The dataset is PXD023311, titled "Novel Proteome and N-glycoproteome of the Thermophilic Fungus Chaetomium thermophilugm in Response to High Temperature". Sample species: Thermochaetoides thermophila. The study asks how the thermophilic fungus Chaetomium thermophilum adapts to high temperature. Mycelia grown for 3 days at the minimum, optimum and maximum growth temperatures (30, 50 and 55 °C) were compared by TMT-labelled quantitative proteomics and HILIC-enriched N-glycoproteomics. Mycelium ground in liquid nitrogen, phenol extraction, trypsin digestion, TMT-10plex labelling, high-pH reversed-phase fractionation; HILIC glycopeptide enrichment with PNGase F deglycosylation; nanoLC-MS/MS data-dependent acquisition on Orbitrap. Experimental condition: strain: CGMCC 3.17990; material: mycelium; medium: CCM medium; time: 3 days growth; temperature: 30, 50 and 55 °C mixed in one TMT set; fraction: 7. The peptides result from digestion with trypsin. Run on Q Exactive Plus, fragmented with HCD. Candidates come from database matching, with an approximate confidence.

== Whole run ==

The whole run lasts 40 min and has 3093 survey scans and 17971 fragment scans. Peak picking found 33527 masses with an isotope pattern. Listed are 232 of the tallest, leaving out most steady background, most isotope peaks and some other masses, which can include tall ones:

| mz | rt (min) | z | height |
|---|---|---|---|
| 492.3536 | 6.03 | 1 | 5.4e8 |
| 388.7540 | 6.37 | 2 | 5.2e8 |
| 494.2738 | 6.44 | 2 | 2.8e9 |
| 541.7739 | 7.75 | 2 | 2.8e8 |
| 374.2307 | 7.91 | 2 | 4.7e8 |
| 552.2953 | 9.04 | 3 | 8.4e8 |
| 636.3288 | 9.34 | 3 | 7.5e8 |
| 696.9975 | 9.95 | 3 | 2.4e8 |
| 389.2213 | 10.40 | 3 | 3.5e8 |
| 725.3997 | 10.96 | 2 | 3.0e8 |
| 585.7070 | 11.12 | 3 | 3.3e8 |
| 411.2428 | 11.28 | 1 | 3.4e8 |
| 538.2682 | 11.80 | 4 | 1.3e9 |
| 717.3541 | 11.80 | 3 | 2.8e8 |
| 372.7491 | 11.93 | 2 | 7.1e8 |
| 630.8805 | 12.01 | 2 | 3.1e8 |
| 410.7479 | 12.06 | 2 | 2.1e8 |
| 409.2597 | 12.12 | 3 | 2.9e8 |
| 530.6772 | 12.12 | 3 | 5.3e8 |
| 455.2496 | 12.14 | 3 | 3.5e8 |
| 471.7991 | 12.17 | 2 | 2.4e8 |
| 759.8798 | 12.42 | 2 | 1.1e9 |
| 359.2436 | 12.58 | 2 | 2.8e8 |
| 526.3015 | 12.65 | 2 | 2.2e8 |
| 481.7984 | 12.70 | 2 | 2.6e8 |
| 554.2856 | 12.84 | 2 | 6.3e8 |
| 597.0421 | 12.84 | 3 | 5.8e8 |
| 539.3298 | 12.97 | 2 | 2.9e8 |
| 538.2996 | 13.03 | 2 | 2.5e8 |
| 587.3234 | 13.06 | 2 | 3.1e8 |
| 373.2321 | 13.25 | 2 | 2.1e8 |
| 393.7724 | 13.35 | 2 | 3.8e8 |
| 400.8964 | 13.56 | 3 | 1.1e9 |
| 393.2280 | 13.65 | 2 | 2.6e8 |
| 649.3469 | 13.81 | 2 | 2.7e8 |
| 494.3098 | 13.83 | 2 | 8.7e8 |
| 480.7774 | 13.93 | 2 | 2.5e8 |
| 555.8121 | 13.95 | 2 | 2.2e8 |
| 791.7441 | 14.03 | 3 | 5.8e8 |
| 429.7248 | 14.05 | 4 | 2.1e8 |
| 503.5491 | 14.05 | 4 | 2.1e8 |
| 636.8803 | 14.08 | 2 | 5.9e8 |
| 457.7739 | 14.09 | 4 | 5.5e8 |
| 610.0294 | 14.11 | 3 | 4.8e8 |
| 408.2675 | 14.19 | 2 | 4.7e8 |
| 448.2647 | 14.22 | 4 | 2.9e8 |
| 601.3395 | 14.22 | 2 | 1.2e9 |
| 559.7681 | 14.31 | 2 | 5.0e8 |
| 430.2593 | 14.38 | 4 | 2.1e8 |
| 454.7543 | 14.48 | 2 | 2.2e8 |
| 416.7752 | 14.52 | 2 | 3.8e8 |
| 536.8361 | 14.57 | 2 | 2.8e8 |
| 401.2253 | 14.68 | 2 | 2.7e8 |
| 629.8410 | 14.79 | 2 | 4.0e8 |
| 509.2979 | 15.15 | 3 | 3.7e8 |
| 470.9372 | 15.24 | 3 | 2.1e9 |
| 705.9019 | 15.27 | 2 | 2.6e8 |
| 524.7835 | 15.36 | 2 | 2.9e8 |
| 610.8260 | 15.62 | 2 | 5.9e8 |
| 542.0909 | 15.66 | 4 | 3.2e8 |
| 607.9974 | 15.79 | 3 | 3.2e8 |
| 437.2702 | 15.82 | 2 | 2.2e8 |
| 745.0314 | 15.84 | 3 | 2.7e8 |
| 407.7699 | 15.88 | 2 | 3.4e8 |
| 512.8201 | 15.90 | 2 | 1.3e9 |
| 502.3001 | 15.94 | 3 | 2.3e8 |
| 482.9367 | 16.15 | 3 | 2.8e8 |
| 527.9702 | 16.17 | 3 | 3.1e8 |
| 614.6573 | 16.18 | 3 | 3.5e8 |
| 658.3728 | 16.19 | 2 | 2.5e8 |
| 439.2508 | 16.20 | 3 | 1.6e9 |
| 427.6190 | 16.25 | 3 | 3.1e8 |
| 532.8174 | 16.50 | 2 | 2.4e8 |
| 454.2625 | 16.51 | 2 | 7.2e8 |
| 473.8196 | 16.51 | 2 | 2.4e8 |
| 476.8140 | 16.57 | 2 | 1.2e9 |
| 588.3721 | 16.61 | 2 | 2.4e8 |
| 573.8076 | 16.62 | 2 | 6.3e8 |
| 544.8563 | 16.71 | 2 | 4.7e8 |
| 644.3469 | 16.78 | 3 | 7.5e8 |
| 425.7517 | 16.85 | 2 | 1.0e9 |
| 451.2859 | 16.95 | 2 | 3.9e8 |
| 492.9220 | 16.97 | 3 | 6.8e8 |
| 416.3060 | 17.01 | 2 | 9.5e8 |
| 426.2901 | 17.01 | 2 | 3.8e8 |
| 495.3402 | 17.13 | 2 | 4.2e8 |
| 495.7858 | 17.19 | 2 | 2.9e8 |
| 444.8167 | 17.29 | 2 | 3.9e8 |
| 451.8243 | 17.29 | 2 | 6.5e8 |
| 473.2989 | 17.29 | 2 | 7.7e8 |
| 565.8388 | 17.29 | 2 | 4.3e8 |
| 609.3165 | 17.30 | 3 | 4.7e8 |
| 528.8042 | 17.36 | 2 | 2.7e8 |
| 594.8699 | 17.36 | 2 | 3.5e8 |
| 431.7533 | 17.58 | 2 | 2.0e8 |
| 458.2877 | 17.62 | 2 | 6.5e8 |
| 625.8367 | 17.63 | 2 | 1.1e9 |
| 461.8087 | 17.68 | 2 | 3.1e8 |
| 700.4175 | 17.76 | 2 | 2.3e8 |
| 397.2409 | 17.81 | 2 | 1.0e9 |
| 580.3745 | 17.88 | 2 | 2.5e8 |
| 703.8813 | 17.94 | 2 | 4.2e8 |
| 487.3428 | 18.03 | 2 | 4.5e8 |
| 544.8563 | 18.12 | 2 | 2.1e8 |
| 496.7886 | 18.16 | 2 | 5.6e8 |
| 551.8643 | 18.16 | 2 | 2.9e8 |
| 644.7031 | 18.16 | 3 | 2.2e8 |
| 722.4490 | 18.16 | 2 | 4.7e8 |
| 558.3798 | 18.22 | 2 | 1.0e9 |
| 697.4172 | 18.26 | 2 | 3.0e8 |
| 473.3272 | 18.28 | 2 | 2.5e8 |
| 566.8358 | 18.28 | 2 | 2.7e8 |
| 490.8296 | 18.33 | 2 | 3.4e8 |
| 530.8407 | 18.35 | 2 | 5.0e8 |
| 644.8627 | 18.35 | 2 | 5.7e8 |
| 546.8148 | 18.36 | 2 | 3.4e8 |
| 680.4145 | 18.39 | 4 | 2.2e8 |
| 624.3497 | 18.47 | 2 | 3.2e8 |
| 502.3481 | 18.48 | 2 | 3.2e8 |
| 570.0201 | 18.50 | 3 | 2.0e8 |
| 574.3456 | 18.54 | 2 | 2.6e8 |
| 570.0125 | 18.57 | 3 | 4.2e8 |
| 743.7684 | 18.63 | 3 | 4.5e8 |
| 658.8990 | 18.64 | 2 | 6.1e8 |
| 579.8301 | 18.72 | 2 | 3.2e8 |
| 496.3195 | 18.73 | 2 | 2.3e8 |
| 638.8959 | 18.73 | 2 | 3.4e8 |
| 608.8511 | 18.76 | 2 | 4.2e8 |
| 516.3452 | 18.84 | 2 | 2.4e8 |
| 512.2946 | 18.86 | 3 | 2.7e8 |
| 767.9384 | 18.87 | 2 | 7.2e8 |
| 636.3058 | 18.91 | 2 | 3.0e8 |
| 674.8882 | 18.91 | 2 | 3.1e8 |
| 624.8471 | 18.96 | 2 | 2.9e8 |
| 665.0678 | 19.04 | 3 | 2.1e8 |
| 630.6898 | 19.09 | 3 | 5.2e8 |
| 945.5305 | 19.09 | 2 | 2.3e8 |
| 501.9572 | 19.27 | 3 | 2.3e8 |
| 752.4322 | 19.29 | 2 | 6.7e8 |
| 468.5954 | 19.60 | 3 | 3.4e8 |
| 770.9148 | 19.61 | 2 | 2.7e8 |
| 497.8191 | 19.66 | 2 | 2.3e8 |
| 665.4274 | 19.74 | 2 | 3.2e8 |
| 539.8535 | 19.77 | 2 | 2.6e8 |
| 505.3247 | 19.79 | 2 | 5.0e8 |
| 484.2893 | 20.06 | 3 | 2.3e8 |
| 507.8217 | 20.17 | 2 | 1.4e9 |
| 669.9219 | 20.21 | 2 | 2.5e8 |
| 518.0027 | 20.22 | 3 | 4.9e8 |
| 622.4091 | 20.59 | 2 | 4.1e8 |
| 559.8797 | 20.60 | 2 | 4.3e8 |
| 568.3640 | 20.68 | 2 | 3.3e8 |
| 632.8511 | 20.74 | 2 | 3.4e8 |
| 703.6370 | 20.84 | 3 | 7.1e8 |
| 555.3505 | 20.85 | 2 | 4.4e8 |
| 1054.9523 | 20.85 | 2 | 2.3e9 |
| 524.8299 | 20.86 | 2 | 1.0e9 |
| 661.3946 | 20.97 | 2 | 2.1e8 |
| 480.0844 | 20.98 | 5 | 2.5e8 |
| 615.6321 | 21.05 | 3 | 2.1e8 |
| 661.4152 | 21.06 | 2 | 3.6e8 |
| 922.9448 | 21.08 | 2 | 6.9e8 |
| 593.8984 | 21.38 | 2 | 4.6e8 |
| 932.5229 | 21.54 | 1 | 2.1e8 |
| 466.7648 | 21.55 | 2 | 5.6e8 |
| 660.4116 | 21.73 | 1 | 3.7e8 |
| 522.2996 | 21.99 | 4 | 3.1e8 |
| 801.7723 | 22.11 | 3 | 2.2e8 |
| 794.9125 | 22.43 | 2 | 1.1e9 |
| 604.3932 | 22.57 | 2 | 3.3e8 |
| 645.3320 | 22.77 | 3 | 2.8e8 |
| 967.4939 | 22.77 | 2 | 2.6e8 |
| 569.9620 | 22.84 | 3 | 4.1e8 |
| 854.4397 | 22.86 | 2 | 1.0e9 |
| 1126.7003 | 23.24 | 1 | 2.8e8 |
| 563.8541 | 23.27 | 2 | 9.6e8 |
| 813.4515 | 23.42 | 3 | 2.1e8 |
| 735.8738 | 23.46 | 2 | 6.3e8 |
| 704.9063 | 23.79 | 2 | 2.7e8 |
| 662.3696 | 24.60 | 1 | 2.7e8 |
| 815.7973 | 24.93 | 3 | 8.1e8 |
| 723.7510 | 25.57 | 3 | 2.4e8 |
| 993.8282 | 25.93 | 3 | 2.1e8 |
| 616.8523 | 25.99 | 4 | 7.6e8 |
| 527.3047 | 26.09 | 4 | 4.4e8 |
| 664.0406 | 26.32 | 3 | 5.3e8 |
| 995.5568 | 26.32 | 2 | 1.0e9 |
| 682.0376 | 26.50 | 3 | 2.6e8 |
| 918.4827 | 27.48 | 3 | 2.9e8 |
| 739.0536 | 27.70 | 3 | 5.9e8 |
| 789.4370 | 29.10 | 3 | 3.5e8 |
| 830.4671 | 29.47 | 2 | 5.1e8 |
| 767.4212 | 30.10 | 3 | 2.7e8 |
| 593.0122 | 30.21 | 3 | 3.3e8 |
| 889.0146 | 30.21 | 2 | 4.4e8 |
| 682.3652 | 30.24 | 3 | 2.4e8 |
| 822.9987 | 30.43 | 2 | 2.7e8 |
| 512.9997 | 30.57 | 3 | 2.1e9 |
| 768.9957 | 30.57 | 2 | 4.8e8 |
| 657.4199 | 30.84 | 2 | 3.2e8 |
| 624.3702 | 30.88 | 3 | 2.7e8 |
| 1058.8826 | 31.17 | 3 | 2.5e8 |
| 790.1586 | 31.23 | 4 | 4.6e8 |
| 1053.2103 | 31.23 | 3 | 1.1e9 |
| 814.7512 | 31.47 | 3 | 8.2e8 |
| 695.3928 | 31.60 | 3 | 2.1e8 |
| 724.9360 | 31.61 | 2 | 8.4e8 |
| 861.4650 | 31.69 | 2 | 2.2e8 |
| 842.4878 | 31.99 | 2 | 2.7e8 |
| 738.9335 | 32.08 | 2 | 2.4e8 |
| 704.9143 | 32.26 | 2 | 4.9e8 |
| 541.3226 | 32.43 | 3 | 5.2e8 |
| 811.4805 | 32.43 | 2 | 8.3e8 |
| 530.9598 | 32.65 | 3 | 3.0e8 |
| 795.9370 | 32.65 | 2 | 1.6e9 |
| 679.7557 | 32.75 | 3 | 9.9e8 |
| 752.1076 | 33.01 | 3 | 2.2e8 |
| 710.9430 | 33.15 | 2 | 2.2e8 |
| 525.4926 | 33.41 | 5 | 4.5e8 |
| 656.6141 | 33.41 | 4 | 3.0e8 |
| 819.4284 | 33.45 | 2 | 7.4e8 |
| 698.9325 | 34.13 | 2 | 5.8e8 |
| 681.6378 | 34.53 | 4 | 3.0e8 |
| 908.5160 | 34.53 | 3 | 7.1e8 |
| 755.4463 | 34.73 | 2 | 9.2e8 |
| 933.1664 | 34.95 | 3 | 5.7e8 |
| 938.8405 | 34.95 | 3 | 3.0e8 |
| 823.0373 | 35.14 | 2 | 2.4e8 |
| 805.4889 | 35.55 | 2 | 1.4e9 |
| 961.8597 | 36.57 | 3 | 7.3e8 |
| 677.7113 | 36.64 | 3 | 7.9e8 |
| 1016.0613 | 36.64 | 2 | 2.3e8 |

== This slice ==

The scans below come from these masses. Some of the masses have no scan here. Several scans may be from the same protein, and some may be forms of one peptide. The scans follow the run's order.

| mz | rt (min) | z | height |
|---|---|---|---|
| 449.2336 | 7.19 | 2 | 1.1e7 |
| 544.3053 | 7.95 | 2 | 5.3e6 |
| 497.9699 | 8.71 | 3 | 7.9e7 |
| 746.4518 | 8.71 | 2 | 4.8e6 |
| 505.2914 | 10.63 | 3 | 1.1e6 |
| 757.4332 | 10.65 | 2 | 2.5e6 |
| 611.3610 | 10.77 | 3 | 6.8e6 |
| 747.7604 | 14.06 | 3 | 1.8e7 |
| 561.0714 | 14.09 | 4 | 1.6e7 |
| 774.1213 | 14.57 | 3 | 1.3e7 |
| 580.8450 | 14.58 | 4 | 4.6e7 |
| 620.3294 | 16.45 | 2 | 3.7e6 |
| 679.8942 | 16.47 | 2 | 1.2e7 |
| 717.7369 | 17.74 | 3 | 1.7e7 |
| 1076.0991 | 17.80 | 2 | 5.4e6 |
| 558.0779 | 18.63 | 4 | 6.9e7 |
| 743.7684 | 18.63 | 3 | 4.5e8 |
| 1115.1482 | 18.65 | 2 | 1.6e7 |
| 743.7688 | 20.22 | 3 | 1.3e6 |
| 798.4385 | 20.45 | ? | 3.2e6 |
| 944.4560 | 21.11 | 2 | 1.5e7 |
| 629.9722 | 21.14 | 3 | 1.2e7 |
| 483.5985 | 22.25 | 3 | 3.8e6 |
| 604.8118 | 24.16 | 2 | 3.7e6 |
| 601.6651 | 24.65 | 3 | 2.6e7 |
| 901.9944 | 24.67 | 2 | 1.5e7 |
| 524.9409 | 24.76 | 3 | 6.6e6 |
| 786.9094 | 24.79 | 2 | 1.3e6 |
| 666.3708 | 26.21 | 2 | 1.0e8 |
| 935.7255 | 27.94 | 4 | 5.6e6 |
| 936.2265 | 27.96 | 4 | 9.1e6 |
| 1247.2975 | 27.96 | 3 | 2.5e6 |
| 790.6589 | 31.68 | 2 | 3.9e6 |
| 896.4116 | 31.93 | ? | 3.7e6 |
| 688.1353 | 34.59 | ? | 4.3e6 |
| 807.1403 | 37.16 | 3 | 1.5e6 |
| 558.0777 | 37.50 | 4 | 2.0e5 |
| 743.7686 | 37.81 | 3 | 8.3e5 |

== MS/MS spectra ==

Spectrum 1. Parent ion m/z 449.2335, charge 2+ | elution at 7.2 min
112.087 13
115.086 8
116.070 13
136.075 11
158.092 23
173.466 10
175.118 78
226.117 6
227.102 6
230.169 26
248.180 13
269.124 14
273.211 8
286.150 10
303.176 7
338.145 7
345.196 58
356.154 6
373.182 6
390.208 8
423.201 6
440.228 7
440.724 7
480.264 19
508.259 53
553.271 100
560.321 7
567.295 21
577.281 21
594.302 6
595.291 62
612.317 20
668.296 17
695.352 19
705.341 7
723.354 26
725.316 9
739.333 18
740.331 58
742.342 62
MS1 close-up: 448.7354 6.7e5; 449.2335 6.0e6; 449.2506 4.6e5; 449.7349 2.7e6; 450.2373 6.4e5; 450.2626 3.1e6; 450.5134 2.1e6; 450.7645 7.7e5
Proposed peptides: no confident match

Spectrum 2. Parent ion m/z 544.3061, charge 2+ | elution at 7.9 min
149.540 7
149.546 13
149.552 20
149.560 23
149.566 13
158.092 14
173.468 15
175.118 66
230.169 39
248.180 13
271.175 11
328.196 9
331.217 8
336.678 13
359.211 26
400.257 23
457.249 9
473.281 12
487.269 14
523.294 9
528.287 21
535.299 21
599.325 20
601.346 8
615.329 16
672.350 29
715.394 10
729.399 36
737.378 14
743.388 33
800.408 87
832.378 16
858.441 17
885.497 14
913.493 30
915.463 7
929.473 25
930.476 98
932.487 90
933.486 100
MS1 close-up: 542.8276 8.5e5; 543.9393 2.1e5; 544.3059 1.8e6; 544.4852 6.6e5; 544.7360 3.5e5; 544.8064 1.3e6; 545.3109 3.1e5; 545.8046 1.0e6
Proposed peptides:
* [TMT6plex]-EQQGAGLR, probability 99%
Fragment matches:
800.408: b6
175.118: y1
230.169: tag ion
729.399: y7
743.388: b5
913.493: b7
672.350: b4
359.211: b1
535.299: precursor-H2O++
615.329: b3
158.092: y1-NH3
885.497: a7
487.269: b2
473.281: y5
271.175: y2-NH3
715.394: a5
328.196: y3-NH3
331.217: a1
601.346: y6

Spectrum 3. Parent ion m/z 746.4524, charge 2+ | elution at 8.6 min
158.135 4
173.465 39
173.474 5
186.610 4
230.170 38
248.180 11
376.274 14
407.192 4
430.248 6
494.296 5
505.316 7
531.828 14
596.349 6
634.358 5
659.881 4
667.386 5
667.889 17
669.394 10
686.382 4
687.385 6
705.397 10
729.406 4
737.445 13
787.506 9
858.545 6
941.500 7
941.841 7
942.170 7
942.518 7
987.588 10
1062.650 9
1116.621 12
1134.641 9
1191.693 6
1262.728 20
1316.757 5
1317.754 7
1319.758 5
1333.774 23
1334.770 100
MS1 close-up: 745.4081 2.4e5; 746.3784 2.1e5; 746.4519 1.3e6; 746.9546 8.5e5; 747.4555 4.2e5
Proposed peptides:
* [TMT6plex]-AEK[TMT6plex]AEEK[TMT6plex], probability 99%
Fragment matches:
230.170: tag ion
376.274: y1
531.828: y5++
737.445: precursor-H2O++
1116.621: b6
705.397: y4
987.588: b5
787.506: b3
1062.650: y5
505.316: y2
596.349: y6++
1191.693: y6
430.248: b2
858.545: b4
687.385: y4-H2O
494.296: b5++
634.358: y3

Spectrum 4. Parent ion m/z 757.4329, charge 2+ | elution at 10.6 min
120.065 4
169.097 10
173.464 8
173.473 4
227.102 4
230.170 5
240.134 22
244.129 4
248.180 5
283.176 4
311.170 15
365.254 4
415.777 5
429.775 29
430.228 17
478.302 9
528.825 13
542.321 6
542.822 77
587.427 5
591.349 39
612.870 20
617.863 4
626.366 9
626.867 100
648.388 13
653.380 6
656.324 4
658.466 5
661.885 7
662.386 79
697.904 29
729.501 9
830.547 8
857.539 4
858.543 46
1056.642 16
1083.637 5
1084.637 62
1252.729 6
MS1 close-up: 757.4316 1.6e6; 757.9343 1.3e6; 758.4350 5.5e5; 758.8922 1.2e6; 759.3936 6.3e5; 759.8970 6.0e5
Proposed peptides:
* [TMT6plex]-K[TMT6plex]AAEPEPAAAT, probability 99%
Fragment matches:
626.867: b8++
662.386: b9++
542.822: b6++
1084.637: b6
858.543: b4
591.349: b7++
697.904: b10++
240.134: internal PAA
430.228: y5
1056.642: a6
311.170: internal PAAA
169.097: internal PA
478.302: b5++
729.501: b3
830.547: a4
1252.729: b8
653.380: b9-H2O++
230.170: tag ion
587.427: b1
658.466: b2
617.863: b8-H2O++
244.129: y3-H2O
656.324: y7
120.065: y1
227.102: internal EP

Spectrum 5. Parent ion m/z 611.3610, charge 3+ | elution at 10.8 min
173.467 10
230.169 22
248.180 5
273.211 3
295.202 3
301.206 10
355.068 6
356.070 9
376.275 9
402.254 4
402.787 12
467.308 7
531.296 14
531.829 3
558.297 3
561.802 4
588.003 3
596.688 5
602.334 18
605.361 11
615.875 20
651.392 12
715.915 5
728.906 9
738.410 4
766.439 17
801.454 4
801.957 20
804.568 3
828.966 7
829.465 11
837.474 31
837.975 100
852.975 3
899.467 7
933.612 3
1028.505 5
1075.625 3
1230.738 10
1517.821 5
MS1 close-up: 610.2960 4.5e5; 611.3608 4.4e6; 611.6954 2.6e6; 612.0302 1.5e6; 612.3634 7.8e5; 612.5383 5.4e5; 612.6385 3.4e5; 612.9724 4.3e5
Proposed peptides:
* [TMT6plex]-ATEAPAEEAK[TMT6plex]K[TMT6plex], probability 99%
Fragment matches:
230.169: tag ion
615.875: y7++
602.334: b4
766.439: y10++
531.296: b3
651.392: y8++
402.787: y3++
605.361: precursor-H2O+++
301.206: b1
1230.738: y7
376.275: y1
728.906: b10++
899.467: b7
467.308: y4++
1028.505: b8
715.915: y9++
402.254: b2
273.211: a1
933.612: y4
531.829: y5++
804.568: y3

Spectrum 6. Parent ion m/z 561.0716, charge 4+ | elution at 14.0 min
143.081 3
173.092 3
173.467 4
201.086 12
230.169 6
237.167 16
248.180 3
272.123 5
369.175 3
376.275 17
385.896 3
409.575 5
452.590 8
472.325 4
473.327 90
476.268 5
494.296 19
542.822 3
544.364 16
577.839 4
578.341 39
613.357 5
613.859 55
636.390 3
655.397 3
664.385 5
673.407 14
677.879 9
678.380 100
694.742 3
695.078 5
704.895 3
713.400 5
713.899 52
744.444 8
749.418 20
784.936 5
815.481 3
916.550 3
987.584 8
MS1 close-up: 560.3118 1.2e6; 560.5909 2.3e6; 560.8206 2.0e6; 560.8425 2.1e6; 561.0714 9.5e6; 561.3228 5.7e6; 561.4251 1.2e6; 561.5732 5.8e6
Proposed peptides:
* [TMT6plex]-K[TMT6plex]EEAAPAAEAAAEAPK[TMT6plex], probability 99%
Fragment matches:
678.380: b9++
473.327: y2
613.859: b8++
713.899: b10++
578.341: b7++
749.418: b11++
494.296: b5++
376.275: y1
544.364: y3
237.167: y2++
673.407: y4
201.086: internal EA
987.584: b5
744.444: y5
230.169: tag ion
272.123: internal EAA
784.936: b12++
369.175: internal EAAP
542.822: b6++
143.081: internal AA
173.092: internal EA-CO
655.397: y4-H2O
916.550: b4
815.481: y6
704.895: b10-H2O++

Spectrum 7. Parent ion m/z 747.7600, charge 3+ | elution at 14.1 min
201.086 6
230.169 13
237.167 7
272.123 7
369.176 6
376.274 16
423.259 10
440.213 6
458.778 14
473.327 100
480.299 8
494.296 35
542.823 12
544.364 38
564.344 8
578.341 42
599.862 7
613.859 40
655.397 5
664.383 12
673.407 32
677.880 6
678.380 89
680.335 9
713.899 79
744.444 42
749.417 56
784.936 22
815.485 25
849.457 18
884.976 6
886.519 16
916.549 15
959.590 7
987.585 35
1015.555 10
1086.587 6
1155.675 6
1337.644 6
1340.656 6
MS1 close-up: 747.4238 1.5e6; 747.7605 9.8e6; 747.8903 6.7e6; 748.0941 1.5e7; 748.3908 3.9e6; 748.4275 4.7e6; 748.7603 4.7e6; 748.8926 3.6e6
Same neutral mass as scan 6, at another charge and at about the same time. Recurring here: that scan's b12++, y1, y2, y2++, y3, y4, y5 and y6.
Proposed peptides:
* [TMT6plex]-K[TMT6plex]EEAAPAAEAAAEAPK[TMT6plex], probability 99%
Fragment matches:
473.327: y2
678.380: b9++
713.899: b10++
749.417: b11++
578.341: b7++
744.444: y5
613.859: b8++
544.364: y3
987.585: b5
494.296: b5++
673.407: y4
815.485: y6
784.936: b12++
849.457: b13++
886.519: y7
376.274: y1
916.549: b4
458.778: b4++
230.169: tag ion
542.823: b6++
423.259: b3++
1015.555: y8
272.123: internal EAA
237.167: y2++
959.590: a5
369.176: internal EAAP
440.213: internal PAAEA
201.086: internal EA
1155.675: b7
1086.587: y9
884.976: b14++
655.397: y4-H2O

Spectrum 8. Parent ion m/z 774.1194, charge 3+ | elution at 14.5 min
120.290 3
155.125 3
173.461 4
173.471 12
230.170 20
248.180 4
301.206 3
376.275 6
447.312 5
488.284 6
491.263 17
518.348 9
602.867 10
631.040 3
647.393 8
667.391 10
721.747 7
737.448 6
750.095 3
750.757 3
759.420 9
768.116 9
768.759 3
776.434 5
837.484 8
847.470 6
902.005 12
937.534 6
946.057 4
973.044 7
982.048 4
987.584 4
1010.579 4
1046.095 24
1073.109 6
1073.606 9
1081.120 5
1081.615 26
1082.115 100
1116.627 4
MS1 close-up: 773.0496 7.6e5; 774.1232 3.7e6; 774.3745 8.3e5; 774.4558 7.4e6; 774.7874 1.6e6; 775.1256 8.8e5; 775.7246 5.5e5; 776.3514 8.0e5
Against scan 3, the neutral mass is about 828.45 Da heavier. Shared peaks include that scan's b5, b6 and y1. Moved by the same mass, divided by the ion's charge: scan 3's y5++ to 946.057 (y11++ here), y6++ to 1010.579 (y12++ here).
Proposed peptides:
* [TMT6plex]-AEK[TMT6plex]AEEK[TMT6plex]AEEAAK[TMT6plex], probability 99%
Fragment matches:
230.170: tag ion
902.005: b10++
602.867: y7++
667.391: y8++
518.348: y3
768.116: precursor-H2O+++
837.484: b9++
647.393: y4
973.044: b12++
847.470: y6
937.534: b11++
376.275: y1
737.448: b7++
776.434: y5
447.312: y2
1010.579: y12++
1116.627: b6
946.057: y11++
987.584: b5
631.040: y11+++
301.206: b1

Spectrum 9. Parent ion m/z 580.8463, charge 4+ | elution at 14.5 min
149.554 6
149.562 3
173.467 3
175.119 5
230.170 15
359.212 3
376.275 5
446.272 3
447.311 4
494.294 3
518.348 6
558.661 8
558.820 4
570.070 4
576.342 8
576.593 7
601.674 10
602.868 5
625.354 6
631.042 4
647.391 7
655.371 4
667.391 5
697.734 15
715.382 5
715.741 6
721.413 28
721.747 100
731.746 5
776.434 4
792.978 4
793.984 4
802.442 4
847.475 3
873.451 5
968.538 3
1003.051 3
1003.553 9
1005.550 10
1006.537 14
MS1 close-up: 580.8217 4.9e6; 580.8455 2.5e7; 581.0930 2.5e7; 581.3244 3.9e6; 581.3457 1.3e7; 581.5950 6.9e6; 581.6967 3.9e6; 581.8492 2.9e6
Same neutral mass as scan 8, in a different charge state and at about the same time. Shared peaks include that scan's y2, y3, y4, y5, y6, y7++, y8++ and y11+++.
Proposed peptides:
* [TMT6plex]-AEK[TMT6plex]AEEK[TMT6plex]AEEAAK[TMT6plex], probability 90%
Fragment matches:
230.170: tag ion
601.674: b10+++
558.661: b9+++
576.342: precursor-H2O++++
647.391: y4
576.593: precursor-H2O++++ M+1
518.348: y3
625.354: b11+++
602.868: y7++
376.275: y1
667.391: y8++
447.311: y2
776.434: y5
631.042: y11+++
558.820: b6++
847.475: y6
494.294: b5++

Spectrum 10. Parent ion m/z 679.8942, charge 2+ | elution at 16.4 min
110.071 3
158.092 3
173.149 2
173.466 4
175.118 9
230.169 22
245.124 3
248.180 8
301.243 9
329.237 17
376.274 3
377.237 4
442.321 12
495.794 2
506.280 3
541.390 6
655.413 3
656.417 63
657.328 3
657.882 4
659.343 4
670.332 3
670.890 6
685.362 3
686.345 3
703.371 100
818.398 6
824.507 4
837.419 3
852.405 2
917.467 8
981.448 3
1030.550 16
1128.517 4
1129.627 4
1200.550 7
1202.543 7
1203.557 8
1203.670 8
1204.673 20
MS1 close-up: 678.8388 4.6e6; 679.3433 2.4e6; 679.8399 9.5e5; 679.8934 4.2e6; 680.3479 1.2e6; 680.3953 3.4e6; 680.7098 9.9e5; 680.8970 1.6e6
Proposed peptides:
* [TMT6plex]-VIVDPATTASR, probability 99%
Fragment matches:
703.371: y7
656.417: b4
230.169: tag ion
329.237: b1
1030.550: y10
442.321: b2
175.118: y1
301.243: a1
917.467: y9
670.890: precursor-H2O++
541.390: b3
818.398: y8
824.507: b6
685.362: y7-H2O
686.345: y7-NH3
158.092: y1-NH3
245.124: y2-NH3

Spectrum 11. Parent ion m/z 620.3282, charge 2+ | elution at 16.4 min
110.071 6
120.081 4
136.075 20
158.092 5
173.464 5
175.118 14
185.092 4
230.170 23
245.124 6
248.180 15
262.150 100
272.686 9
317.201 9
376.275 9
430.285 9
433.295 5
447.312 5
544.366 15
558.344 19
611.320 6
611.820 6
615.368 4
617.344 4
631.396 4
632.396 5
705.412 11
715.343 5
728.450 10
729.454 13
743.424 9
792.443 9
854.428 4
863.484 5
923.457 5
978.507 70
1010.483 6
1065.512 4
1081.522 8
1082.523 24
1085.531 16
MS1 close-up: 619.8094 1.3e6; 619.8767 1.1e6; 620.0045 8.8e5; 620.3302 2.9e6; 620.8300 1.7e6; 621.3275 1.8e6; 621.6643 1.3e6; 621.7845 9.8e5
Proposed peptides:
* [TMT6plex]-SLQFSADSR, probability 99%
Fragment matches:
262.150: y2
978.507: b7
230.170: tag ion
558.344: b3
175.118: y1
705.412: b4
317.201: b1
792.443: b5
430.285: b2
611.820: precursor-NH3++
611.320: precursor-H2O++
245.124: y2-NH3
923.457: y8
158.092: y1-NH3
863.484: b6
120.081: imm. F

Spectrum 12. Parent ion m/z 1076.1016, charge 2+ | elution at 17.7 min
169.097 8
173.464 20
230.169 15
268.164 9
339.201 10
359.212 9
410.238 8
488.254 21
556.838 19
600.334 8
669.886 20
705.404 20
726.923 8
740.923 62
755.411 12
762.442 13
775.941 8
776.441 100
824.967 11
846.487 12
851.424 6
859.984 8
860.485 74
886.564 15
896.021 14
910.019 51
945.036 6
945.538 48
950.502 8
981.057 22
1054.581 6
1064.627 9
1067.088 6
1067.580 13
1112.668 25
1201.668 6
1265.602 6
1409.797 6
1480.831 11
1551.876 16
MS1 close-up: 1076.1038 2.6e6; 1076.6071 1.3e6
Proposed peptides:
* [TMT6plex]-EEPAVK[TMT6plex]PEAAAPAVAATA, probability 99%
Fragment matches:
776.441: b11++
860.485: b13++
740.923: b10++
910.019: b14++
945.538: b15++
1112.668: b6
981.057: b16++
488.254: b2
705.404: b9++
1551.876: b11
230.169: tag ion
755.411: b5
1480.831: b10
824.967: b12++
339.201: internal APAV
359.212: b1
268.164: internal PAV
410.238: internal PAVAA
600.334: y7
169.097: internal PA
1409.797: b9
Looks chimeric with: [TMT6plex]-TDEYLVAEDGTPVK[TMT6plex]R, 2+, precursor 1076.09. Ions: y6 886.564, b6 950.502, y9 1201.668, b9 1265.602

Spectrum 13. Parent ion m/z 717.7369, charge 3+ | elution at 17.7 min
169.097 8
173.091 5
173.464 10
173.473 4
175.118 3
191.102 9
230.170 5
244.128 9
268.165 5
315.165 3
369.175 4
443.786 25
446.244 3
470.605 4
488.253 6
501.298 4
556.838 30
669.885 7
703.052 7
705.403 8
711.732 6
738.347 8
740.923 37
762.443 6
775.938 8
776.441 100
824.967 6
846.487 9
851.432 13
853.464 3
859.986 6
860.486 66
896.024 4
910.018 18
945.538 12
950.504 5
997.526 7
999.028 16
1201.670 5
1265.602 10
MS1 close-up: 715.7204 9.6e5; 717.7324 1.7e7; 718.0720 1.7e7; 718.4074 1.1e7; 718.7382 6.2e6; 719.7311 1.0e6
Same neutral mass as scan 12, at another charge and at about the same time. Recurring here: that scan's b2, b9++, b10++, b11++, b12++, b13++, b14++ and b15++.
Proposed peptides:
* [TMT6plex]-EEPAVK[TMT6plex]PEAAAPAVAATA, probability 99%
Fragment matches:
776.441: b11++
860.486: b13++
740.923: b10++
556.838: b6++
910.018: b14++
945.538: b15++
244.128: y3-H2O
191.102: y2
705.403: b9++
169.097: internal PA
669.885: b8++
824.967: b12++
711.732: precursor-H2O+++
488.253: b2
173.091: y2-H2O
230.170: tag ion
268.165: internal PAV
369.175: internal PEAA
315.165: y4-H2O
Looks chimeric with: [TMT6plex]-TDEYLVAEDGTPVK[TMT6plex]R, 3+, precursor 717.73. Ions: y1 175.118, b2 446.244, b4 738.347, b5 851.432, b6 950.504, y9 1201.670, b9 1265.602

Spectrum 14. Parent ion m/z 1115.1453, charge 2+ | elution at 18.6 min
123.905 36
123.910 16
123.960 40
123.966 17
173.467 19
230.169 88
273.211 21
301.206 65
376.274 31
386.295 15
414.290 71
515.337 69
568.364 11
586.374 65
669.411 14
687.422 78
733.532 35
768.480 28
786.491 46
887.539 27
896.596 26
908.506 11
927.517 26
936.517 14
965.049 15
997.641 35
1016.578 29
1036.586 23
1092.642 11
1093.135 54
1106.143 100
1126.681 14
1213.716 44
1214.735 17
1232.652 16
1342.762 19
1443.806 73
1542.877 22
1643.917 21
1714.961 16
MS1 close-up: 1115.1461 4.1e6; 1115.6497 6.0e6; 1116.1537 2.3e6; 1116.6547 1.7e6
Proposed peptides:
* [TMT6plex]-ALTATVTESETYK[TMT6plex]K[TMT6plex], probability 99%
Fragment matches:
1106.143: precursor-H2O++
230.169: tag ion
687.422: b5
1443.806: y8
414.290: b2
515.337: b3
301.206: b1
586.374: b4
786.491: b6
1213.716: y6
997.641: y4
733.532: y2
376.274: y1
1016.578: b8
768.480: b6-H2O
887.539: b7
896.596: y3
927.517: b13++
1542.877: y9
273.211: a1
1643.917: y10
1342.762: y7
1232.652: b10
1714.961: y11
386.295: a2
965.049: y13++
1126.681: y5
669.411: b5-H2O
908.506: y12++
568.364: b4-H2O

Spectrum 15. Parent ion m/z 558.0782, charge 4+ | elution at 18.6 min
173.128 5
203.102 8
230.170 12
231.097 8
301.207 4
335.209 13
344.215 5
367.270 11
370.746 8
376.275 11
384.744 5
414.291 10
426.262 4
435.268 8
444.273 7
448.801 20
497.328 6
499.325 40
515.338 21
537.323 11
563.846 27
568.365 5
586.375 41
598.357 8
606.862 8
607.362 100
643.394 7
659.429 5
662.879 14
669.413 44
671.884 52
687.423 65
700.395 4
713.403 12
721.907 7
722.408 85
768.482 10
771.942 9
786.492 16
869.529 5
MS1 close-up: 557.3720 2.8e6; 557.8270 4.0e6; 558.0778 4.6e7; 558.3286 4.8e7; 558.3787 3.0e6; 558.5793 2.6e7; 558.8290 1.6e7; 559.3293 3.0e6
Same neutral mass as scan 14, in a different charge state and at about the same time. The peaks in common include scan 14's b1, b2, b3, b4, b5, b6 and y1.
Proposed peptides:
* [TMT6plex]-ALTATVTESETYK[TMT6plex]K[TMT6plex], probability 99%
Fragment matches:
607.362: y6++
722.408: y8++
687.423: b5
671.884: y7++
669.413: b5-H2O
586.375: b4
499.325: y4++
563.846: y5++
515.338: b3
448.801: y3++
786.492: b6
662.879: y7-H2O++
713.403: y8-H2O++
230.170: tag ion
376.275: y1
367.270: y2++
414.291: b2
768.482: b6-H2O
771.942: y9++
231.097: internal TE
598.357: y6-H2O++
203.102: internal TE-CO
497.328: b3-H2O
869.529: b7-H2O
568.365: b4-H2O
659.429: a5
301.207: b1

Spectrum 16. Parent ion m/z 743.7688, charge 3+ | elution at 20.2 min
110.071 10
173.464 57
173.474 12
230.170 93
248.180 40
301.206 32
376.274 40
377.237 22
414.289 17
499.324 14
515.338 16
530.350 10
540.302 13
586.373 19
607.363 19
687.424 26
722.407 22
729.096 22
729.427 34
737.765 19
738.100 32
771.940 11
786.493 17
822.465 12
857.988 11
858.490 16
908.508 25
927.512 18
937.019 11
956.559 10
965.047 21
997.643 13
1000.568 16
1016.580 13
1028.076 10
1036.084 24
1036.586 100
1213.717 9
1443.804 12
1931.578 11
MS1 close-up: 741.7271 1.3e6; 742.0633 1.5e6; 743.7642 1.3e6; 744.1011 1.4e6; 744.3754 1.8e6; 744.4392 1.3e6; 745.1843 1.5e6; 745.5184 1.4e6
The same neutral mass as scan 15, in a different charge state, but 2 min later. Shared peaks include scan 15's b4, b5, b6, y1, y4++, y6++, y8++ and y9++.
Proposed peptides:
* [TMT6plex]-ALTATVTESETYK[TMT6plex]K[TMT6plex], probability 99%
Fragment matches:
230.170: tag ion
376.274: y1
738.100: precursor-H2O+++ M+1
301.206: b1
687.424: b5
908.508: y12++
722.407: y8++
965.047: y13++
586.373: b4
737.765: precursor-H2O+++
607.363: y6++
927.512: b13++
414.289: b2
786.493: b6
858.490: y11++ M+1
515.338: b3
499.324: y4++
1016.580: b8
997.643: y4
822.465: y10++
1443.804: y8
857.988: y11++
771.940: y9++
1213.717: y6

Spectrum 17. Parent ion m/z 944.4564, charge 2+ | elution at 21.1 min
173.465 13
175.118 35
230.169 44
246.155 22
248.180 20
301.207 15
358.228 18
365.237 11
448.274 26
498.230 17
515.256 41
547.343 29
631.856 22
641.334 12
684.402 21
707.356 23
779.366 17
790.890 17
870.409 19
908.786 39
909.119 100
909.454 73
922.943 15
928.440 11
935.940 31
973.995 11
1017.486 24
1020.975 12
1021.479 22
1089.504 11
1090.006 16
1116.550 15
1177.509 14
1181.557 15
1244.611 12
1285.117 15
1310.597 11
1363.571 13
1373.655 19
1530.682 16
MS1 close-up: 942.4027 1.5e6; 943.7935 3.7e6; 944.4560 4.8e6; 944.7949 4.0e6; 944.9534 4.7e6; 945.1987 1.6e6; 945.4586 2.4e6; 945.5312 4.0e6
Proposed peptides:
* [TMT6plex]-QGYEYFVQEPNER, probability 99%
Fragment matches:
230.169: tag ion
515.256: y4
175.118: y1
935.940: precursor-NH3++
1017.486: b6
707.356: b4
1373.655: b9
358.228: b1
498.230: y4-NH3
1530.682: y12
1116.550: b7
1181.557: y9
1244.611: b8
1310.597: y10

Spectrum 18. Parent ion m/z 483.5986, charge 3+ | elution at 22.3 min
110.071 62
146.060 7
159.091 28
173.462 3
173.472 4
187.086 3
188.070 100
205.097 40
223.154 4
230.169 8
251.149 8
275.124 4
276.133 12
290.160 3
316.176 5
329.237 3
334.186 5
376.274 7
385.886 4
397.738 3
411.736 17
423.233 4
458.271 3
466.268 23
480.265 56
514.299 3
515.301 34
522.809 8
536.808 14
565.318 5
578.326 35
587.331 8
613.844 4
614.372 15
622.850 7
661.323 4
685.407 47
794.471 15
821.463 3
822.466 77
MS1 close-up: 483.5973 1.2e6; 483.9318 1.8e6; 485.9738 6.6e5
Proposed peptides:
* [TMT6plex]-VADVAHHITAW, probability 99%
Fragment matches:
822.466: b6
110.071: imm. H
480.265: b7++
685.407: b5
205.097: y1
578.326: b9-H2O++
515.301: b3
159.091: imm. W
411.736: b6++
794.471: a6
614.372: b4
536.808: b8++
276.133: y2
230.169: tag ion
587.331: b9++
251.149: internal HI
622.850: b10++
613.844: b10-H2O++
275.124: internal HH
223.154: internal HI-CO
423.233: internal HITA
329.237: b1
187.086: y1-H2O

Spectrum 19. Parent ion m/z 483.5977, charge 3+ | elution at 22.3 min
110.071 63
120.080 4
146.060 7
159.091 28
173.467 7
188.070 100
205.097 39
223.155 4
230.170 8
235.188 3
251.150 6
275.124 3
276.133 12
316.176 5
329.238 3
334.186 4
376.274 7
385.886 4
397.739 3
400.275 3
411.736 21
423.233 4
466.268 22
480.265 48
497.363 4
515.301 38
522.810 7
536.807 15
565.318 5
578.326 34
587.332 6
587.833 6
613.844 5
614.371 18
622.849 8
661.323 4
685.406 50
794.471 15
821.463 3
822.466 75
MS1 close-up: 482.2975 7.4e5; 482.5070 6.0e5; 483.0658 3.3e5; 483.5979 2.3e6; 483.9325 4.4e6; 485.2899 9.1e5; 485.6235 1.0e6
Same precursor as scan 18 and at about the same time. The peaks in common include scan 18's b6, b6++, b7++, b8++, b9++, b10++, y1 and y2.
Proposed peptides:
* [TMT6plex]-VADVAHHITAW, probability 99%
Fragment matches:
822.466: b6
110.071: imm. H
685.406: b5
480.265: b7++
205.097: y1
515.301: b3
578.326: b9-H2O++
159.091: imm. W
411.736: b6++
614.371: b4
794.471: a6
536.807: b8++
276.133: y2
622.849: b10++
230.170: tag ion
587.833: b9++ M+1
587.332: b9++
251.150: internal HI
613.844: b10-H2O++
223.155: internal HI-CO
423.233: internal HITA
400.275: b2
329.238: b1
275.124: internal HH

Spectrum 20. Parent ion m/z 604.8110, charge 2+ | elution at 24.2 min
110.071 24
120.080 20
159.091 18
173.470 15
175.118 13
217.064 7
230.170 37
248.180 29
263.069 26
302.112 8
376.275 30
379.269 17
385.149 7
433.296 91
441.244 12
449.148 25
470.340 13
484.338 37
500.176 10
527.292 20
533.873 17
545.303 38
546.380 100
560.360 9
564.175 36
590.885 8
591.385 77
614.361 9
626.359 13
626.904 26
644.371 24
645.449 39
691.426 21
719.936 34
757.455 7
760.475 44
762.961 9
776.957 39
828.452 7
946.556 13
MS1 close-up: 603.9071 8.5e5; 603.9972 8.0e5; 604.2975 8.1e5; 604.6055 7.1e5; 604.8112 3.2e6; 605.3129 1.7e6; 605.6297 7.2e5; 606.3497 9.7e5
Proposed peptides:
* M[Oxidation]DWDVLGK[TMT6plex], probability 99%
Fragment matches:
546.380: y3
433.296: y2
760.475: y5
645.449: y4
230.170: tag ion
564.175: b4
376.275: y1
263.069: b2
449.148: b3
159.091: imm. W
946.556: y6
500.176: b4-CH4SO
302.112: internal DW
385.149: b3-CH4SO

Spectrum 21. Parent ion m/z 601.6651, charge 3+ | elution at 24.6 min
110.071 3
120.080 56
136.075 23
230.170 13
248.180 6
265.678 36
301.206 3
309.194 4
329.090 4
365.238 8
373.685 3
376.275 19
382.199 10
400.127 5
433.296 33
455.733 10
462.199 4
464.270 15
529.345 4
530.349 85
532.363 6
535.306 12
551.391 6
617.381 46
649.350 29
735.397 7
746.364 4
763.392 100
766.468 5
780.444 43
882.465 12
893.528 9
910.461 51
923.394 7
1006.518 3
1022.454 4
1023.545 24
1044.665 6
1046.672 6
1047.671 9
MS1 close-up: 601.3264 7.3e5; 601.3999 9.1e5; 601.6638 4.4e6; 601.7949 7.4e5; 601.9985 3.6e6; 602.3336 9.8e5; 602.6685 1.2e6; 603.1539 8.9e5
Proposed peptides:
* [TMT6plex]-AYANNFLYSPGK[TMT6plex], probability 99%
Fragment matches:
763.392: b5
530.349: y3
120.080: imm. F
910.461: b6
617.381: y4
780.444: y5
265.678: y3++
433.296: y2
649.350: b4
1023.545: b7
136.075: imm. Y
376.275: y1
464.270: b2
230.170: tag ion
535.306: b3
882.465: a6
893.528: y6
735.397: a5
746.364: b5-NH3
309.194: y4++
301.206: b1
1006.518: b7-NH3

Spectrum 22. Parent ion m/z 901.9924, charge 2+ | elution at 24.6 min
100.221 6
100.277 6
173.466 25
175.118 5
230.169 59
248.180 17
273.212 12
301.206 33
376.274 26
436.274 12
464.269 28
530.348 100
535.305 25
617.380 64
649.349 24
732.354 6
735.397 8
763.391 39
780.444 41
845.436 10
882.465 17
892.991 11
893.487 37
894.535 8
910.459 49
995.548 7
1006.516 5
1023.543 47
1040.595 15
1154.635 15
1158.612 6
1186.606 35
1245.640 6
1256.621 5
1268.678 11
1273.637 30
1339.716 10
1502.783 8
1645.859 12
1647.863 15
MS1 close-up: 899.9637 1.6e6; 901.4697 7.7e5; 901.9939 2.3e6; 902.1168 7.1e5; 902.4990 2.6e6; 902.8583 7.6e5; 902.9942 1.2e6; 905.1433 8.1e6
Same neutral mass as scan 21, in a different charge state and at about the same time. Recurring here: that scan's b4, b5, b6, b7, y1, y3, y4 and y5.
Proposed peptides:
* [TMT6plex]-AYANNFLYSPGK[TMT6plex], probability 99%
Fragment matches:
530.348: y3
617.380: y4
230.169: tag ion
910.459: b6
1023.543: b7
780.444: y5
763.391: b5
893.487: precursor-NH3++
1186.606: b8
301.206: b1
1273.637: b9
464.269: b2
376.274: y1
535.305: b3
649.349: b4
882.465: a6
1040.595: y7
1154.635: y8
273.212: a1
436.274: a2
892.991: precursor-H2O++
1268.678: y9
1339.716: y10
735.397: a5
1502.783: y11
995.548: a7
1158.612: a8
1245.640: a9
1006.516: b7-NH3
1256.621: b9-NH3

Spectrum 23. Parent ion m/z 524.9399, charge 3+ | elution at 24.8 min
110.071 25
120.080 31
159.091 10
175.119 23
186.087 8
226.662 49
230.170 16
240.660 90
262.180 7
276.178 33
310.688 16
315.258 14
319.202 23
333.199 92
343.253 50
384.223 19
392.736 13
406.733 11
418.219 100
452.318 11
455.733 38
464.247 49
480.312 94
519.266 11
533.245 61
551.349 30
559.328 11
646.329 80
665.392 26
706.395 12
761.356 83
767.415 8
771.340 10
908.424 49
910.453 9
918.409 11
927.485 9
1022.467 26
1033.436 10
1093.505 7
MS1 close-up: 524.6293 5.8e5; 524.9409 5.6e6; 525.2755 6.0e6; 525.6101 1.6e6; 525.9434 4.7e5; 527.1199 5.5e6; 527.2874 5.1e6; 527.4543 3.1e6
Proposed peptides:
* [TMT6plex]-IHANFDLDGWR, probability 99%
Fragment matches:
418.219: y3
480.312: b2
333.199: b4++
240.660: b2++
761.356: y6
646.329: y5
533.245: y4
343.253: b1
464.247: b6++
908.424: y7
455.733: b6-NH3++
276.178: b3++
120.080: imm. F
551.349: b3
1022.467: y8
665.392: b4
110.071: imm. H
175.119: y1
230.170: tag ion
315.258: a1
406.733: b5++
519.266: precursor-NH3+++
452.318: a2
159.091: imm. W
927.485: b6
910.453: b6-NH3
186.087: internal AN
1093.505: y9

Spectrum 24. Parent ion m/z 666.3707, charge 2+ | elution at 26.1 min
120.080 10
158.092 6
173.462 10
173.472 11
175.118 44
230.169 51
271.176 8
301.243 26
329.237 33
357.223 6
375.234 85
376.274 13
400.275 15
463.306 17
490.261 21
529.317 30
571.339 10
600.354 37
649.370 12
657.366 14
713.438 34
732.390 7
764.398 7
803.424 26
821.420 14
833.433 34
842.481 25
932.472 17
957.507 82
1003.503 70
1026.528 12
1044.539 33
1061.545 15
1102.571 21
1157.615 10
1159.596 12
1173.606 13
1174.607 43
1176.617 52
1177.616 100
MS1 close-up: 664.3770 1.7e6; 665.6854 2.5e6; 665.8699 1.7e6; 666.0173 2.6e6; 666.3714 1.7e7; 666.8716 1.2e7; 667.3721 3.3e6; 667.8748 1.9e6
Proposed peptides:
* [TMT6plex]-VAEALEDSLR, probability 99%
Fragment matches:
375.234: y3
957.507: b7
1003.503: y9
230.169: tag ion
175.118: y1
600.354: b4
713.438: b5
329.237: b1
1044.539: b8
529.317: b3
301.243: a1
803.424: y7
842.481: b6
490.261: y4
932.472: y8
400.275: b2
657.366: precursor-H2O++
1026.528: b8-H2O
1157.615: b9
271.176: y2-NH3
732.390: y6
158.092: y1-NH3
357.223: y3-H2O

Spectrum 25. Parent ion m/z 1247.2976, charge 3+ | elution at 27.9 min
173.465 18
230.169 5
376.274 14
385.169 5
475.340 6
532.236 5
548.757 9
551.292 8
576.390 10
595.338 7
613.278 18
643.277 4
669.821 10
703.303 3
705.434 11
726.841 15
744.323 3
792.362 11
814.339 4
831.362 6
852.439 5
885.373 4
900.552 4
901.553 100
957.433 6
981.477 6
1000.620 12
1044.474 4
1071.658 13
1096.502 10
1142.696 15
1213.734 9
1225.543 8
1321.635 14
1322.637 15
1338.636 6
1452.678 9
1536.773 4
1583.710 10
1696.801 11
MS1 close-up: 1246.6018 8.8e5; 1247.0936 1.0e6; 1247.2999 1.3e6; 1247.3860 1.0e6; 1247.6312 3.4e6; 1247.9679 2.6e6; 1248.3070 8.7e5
Proposed peptides:
* [TMT6plex]-HLDEQEDELNMLPTGEFGNQAAAVPVETVK[TMT6plex], probability 99%
Fragment matches:
901.553: y6
613.278: b8++
1142.696: y9
726.841: b10++
376.274: y1
1071.658: y8
1000.620: y7
792.362: b11++
705.434: y4
1696.801: b12
669.821: b9++
576.390: y3
1583.710: b11
1096.502: b7
548.757: b7++
1213.734: y10
1452.678: b10
1225.543: b8
595.338: b3
1338.636: b9
981.477: b6
475.340: y2
230.169: tag ion
385.169: internal PTGE
532.236: internal PTGEF
852.439: b5

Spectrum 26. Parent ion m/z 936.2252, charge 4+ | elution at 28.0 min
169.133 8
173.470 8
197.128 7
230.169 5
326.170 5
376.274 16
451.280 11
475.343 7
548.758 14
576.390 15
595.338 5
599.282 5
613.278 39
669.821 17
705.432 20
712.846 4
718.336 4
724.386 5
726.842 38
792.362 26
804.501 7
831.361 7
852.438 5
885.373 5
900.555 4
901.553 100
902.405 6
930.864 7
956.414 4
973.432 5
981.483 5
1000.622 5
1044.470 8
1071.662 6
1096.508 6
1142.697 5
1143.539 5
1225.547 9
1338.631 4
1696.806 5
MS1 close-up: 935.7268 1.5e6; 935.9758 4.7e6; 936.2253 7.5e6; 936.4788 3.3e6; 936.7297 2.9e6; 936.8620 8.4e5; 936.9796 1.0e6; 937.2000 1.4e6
Proposed peptides:
* [TMT6plex]-HLDEQEDELNMLPTGEFGNQAAAVPVETVK[TMT6plex] picked at isotope +2, probability 75%
* [TMT6plex]-HLDEQEDELNMLPTGEFGN[Deamidated]QAAAVPVETVK[TMT6plex] picked at isotope +1, probability 15%
The 1 Da shift has two readings: isotope or deamidation.
Fragment matches (best match):
901.553: y6
613.278: b8++
726.842: b10++
792.362: b11++
705.432: y4
669.821: b9++
376.274: y1
576.390: y3
548.758: b7++
451.280: y6++
1225.547: b8
169.133: internal VP-CO
197.128: internal VP
475.343: y2
804.501: y5
1096.508: b7
1071.662: y8
1000.622: y7
1696.806: b12
852.438: b5
724.386: b4
230.169: tag ion
981.483: b6
595.338: b3
326.170: internal PVE
1142.697: y9
1338.631: b9
718.336: b10-NH3++

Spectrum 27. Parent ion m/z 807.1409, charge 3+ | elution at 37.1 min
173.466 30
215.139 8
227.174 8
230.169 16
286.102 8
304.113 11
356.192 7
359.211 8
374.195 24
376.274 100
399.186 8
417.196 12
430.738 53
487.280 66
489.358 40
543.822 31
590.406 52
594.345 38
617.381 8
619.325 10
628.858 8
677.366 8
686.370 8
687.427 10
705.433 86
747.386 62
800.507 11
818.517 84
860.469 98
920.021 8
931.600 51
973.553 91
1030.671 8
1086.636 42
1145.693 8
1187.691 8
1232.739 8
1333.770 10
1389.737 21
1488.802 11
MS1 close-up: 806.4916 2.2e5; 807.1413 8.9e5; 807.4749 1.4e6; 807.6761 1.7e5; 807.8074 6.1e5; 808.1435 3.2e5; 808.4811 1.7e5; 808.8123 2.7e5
Proposed peptides:
* [TMT6plex]-EPYQLLLTSDVILDTIK[TMT6plex], probability 99%
Fragment matches:
376.274: y1
860.469: b5
973.553: b6
705.433: y4
818.517: y5
747.386: b4
590.406: y3
931.600: y6
1086.636: b7
489.358: y2
1389.737: b10
230.169: tag ion
417.196: internal LTSD
304.113: internal TSD
800.507: y5-H2O
1488.802: b11
1333.770: y10
619.325: b3
687.427: y4-H2O
1187.691: b8
359.211: b1
227.174: internal LL
1145.693: y8
215.139: internal LT
1030.671: y7
286.102: internal TSD-H2O

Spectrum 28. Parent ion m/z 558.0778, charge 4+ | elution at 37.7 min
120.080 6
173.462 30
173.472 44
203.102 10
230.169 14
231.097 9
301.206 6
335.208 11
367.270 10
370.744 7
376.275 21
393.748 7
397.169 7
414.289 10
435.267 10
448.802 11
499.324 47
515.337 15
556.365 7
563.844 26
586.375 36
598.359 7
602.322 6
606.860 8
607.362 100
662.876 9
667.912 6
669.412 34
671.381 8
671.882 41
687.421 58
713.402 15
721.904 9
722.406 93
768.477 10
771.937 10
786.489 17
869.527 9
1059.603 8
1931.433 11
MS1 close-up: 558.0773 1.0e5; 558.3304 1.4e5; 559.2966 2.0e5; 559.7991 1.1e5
The same precursor as scan 15, but 19 min later. The peaks in common include scan 15's y2++, y3++, y4++, y5++, y6++, y7++, y8++ and y9++.
Proposed peptides:
* [TMT6plex]-ALTATVTESETYK[TMT6plex]K[TMT6plex], probability 99%
Fragment matches:
607.362: y6++
722.406: y8++
687.421: b5
499.324: y4++
671.882: y7++
586.375: b4
669.412: b5-H2O
563.844: y5++
376.275: y1
786.489: b6
515.337: b3
713.402: y8-H2O++
230.169: tag ion
448.802: y3++
203.102: internal TE-CO
768.477: b6-H2O
414.289: b2
771.937: y9++
367.270: y2++
231.097: internal TE
662.876: y7-H2O++
869.527: b7-H2O
598.359: y6-H2O++
301.206: b1

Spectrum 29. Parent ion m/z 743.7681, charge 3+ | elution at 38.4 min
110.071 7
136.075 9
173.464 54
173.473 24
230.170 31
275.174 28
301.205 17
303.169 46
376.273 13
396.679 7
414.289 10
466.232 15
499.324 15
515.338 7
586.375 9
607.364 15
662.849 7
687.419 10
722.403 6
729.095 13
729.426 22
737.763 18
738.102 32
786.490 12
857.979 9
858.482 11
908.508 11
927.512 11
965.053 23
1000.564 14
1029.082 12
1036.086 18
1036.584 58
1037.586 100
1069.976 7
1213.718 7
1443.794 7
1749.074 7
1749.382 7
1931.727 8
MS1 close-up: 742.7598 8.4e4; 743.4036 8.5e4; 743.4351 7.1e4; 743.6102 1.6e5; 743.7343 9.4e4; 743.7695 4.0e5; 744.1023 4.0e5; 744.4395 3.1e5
The same neutral mass as scan 28, in a different charge state. The peaks in common include that scan's b3, b4, b5, b6, y1, y4++, y6++ and y8++.
Proposed peptides:
* [TMT6plex]-ALTATVTESETYK[TMT6plex]K[TMT6plex], probability 99%
Fragment matches:
738.102: precursor-NH3+++
230.170: tag ion
965.053: y13++
737.763: precursor-H2O+++
301.205: b1
499.324: y4++
607.364: y6++
376.273: y1
786.490: b6
858.482: y11++ M+1
908.508: y12++
927.512: b13++
687.419: b5
414.289: b2
857.979: y11++
136.075: imm. Y
586.375: b4
515.338: b3
1443.794: y8
1213.718: y6
722.403: y8++

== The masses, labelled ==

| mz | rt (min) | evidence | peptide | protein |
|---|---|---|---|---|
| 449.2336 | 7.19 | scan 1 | unknown | - |
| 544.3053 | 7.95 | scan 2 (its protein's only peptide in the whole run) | [TMT6plex]-EQQGAGLR | PolD3 (rests on one peptide) |
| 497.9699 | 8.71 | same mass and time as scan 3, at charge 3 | [TMT6plex]-AEK[TMT6plex]AEEK[TMT6plex] | Meiotic expression up-regulated protein 6 PH domain-containing protein (G0SHV9) |
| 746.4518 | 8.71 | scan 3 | [TMT6plex]-AEK[TMT6plex]AEEK[TMT6plex] | Meiotic expression up-regulated protein 6 PH domain-containing protein (G0SHV9) |
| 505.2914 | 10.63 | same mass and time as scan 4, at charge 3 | [TMT6plex]-K[TMT6plex]AAEPEPAAAT | Meiotic expression up-regulated protein 6 PH domain-containing protein (G0SHV9) |
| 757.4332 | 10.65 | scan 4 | [TMT6plex]-K[TMT6plex]AAEPEPAAAT | Meiotic expression up-regulated protein 6 PH domain-containing protein (G0SHV9) |
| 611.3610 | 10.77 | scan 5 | [TMT6plex]-ATEAPAEEAK[TMT6plex]K[TMT6plex] | Meiotic expression up-regulated protein 6 PH domain-containing protein (G0SHV9) |
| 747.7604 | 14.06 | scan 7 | [TMT6plex]-K[TMT6plex]EEAAPAAEAAAEAPK[TMT6plex] | Meiotic expression up-regulated protein 6 PH domain-containing protein (G0SHV9) |
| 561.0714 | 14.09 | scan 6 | [TMT6plex]-K[TMT6plex]EEAAPAAEAAAEAPK[TMT6plex] | Meiotic expression up-regulated protein 6 PH domain-containing protein (G0SHV9) |
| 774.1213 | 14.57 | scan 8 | [TMT6plex]-AEK[TMT6plex]AEEK[TMT6plex]AEEAAK[TMT6plex] | Meiotic expression up-regulated protein 6 PH domain-containing protein (G0SHV9) |
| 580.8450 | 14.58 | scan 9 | [TMT6plex]-AEK[TMT6plex]AEEK[TMT6plex]AEEAAK[TMT6plex] | Meiotic expression up-regulated protein 6 PH domain-containing protein (G0SHV9) |
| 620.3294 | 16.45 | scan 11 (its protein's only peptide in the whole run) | [TMT6plex]-SLQFSADSR | WD40 domain-containing protein (G0S6C2) (rests on one peptide) |
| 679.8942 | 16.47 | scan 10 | [TMT6plex]-VIVDPATTASR | Peptide transporter-like protein (G0SE47) |
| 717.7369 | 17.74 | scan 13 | [TMT6plex]-EEPAVK[TMT6plex]PEAAAPAVAATA | Meiotic expression up-regulated protein 6 PH domain-containing protein (G0SHV9) |
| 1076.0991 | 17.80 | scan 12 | [TMT6plex]-EEPAVK[TMT6plex]PEAAAPAVAATA | Meiotic expression up-regulated protein 6 PH domain-containing protein (G0SHV9) |
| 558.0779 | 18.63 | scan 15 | [TMT6plex]-ALTATVTESETYK[TMT6plex]K[TMT6plex] | Meiotic expression up-regulated protein 6 PH domain-containing protein (G0SHV9) |
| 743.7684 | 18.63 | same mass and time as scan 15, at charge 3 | [TMT6plex]-ALTATVTESETYK[TMT6plex]K[TMT6plex] | Meiotic expression up-regulated protein 6 PH domain-containing protein (G0SHV9) |
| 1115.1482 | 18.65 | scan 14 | [TMT6plex]-ALTATVTESETYK[TMT6plex]K[TMT6plex] | Meiotic expression up-regulated protein 6 PH domain-containing protein (G0SHV9) |
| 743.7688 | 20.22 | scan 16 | [TMT6plex]-ALTATVTESETYK[TMT6plex]K[TMT6plex] | Meiotic expression up-regulated protein 6 PH domain-containing protein (G0SHV9) |
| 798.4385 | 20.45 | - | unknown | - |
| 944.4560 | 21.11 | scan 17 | [TMT6plex]-QGYEYFVQEPNER | NADH dehydrogenase [ubiquinone] iron-sulfur protein 4, mitochondrial (G0S3Y7) |
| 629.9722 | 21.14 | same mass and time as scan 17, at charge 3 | [TMT6plex]-QGYEYFVQEPNER | NADH dehydrogenase [ubiquinone] iron-sulfur protein 4, mitochondrial (G0S3Y7) |
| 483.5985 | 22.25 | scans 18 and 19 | [TMT6plex]-VADVAHHITAW | Meiotic expression up-regulated protein 6 PH domain-containing protein (G0SHV9) |
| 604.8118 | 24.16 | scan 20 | M[Oxidation]DWDVLGK[TMT6plex] | NADH dehydrogenase [ubiquinone] iron-sulfur protein 4, mitochondrial (G0S3Y7) |
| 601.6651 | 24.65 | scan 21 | [TMT6plex]-AYANNFLYSPGK[TMT6plex] | NADH dehydrogenase [ubiquinone] iron-sulfur protein 4, mitochondrial (G0S3Y7) |
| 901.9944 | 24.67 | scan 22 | [TMT6plex]-AYANNFLYSPGK[TMT6plex] | NADH dehydrogenase [ubiquinone] iron-sulfur protein 4, mitochondrial (G0S3Y7) |
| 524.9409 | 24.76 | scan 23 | [TMT6plex]-IHANFDLDGWR | Reductase-like protein (G0S725) |
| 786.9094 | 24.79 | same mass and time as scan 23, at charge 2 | [TMT6plex]-IHANFDLDGWR | Reductase-like protein (G0S725) |
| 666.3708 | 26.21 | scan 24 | [TMT6plex]-VAEALEDSLR | Reductase-like protein (G0S725) |
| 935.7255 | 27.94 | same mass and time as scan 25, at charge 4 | [TMT6plex]-HLDEQEDELNMLPTGEFGNQAAAVPVETVK[TMT6plex] | Peptide transporter-like protein (G0SE47) |
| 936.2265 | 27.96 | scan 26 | [TMT6plex]-HLDEQEDELNMLPTGEFGNQAAAVPVETVK[TMT6plex] picked at isotope +2 (uncertain) | Peptide transporter-like protein (G0SE47) |
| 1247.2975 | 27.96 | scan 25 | [TMT6plex]-HLDEQEDELNMLPTGEFGNQAAAVPVETVK[TMT6plex] | Peptide transporter-like protein (G0SE47) |
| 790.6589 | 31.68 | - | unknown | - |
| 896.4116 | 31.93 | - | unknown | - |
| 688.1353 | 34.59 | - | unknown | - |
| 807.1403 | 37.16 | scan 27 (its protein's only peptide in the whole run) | [TMT6plex]-EPYQLLLTSDVILDTIK[TMT6plex] | U three protein 23 (G0S0E2) (rests on one peptide) |
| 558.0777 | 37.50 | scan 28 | [TMT6plex]-ALTATVTESETYK[TMT6plex]K[TMT6plex] | Meiotic expression up-regulated protein 6 PH domain-containing protein (G0SHV9) |
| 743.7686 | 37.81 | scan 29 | [TMT6plex]-ALTATVTESETYK[TMT6plex]K[TMT6plex] | Meiotic expression up-regulated protein 6 PH domain-containing protein (G0SHV9) |

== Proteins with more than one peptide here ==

- Scans 3, 4, 5, 6, 7, 8, 9, 12, 13, 14, 15, 16, 18, 19, 28 and 29: 8 peptides of Meiotic expression up-regulated protein 6 PH domain-containing protein (CTHT_0073550, G0SHV9, Chaetomium thermophilum). These scans cover residues 118-128, 203-216, 234-244, 307-317, 326-341, 510-522 and 561-578 of its 578 residues.
- Scans 10, 25 and 26: 2 peptides of Peptide transporter-like protein (CTHT_0062400, G0SE47, Chaetomium thermophilum). These scans cover residues 228-238 and 570-599 of its 606 residues.
- Scans 17, 20, 21 and 22: 3 peptides of NADH dehydrogenase [ubiquinone] iron-sulfur protein 4, mitochondrial (CTHT_0039340, G0S3Y7, Chaetomium thermophilum). These scans cover residues 129-136, 174-186 and 192-203 of its 210 residues.
- Scans 23 and 24: 2 peptides of Reductase-like protein (CTHT_0035900, G0S725, Chaetomium thermophilum). These scans cover residues 89-98 and 254-264 of its 298 residues.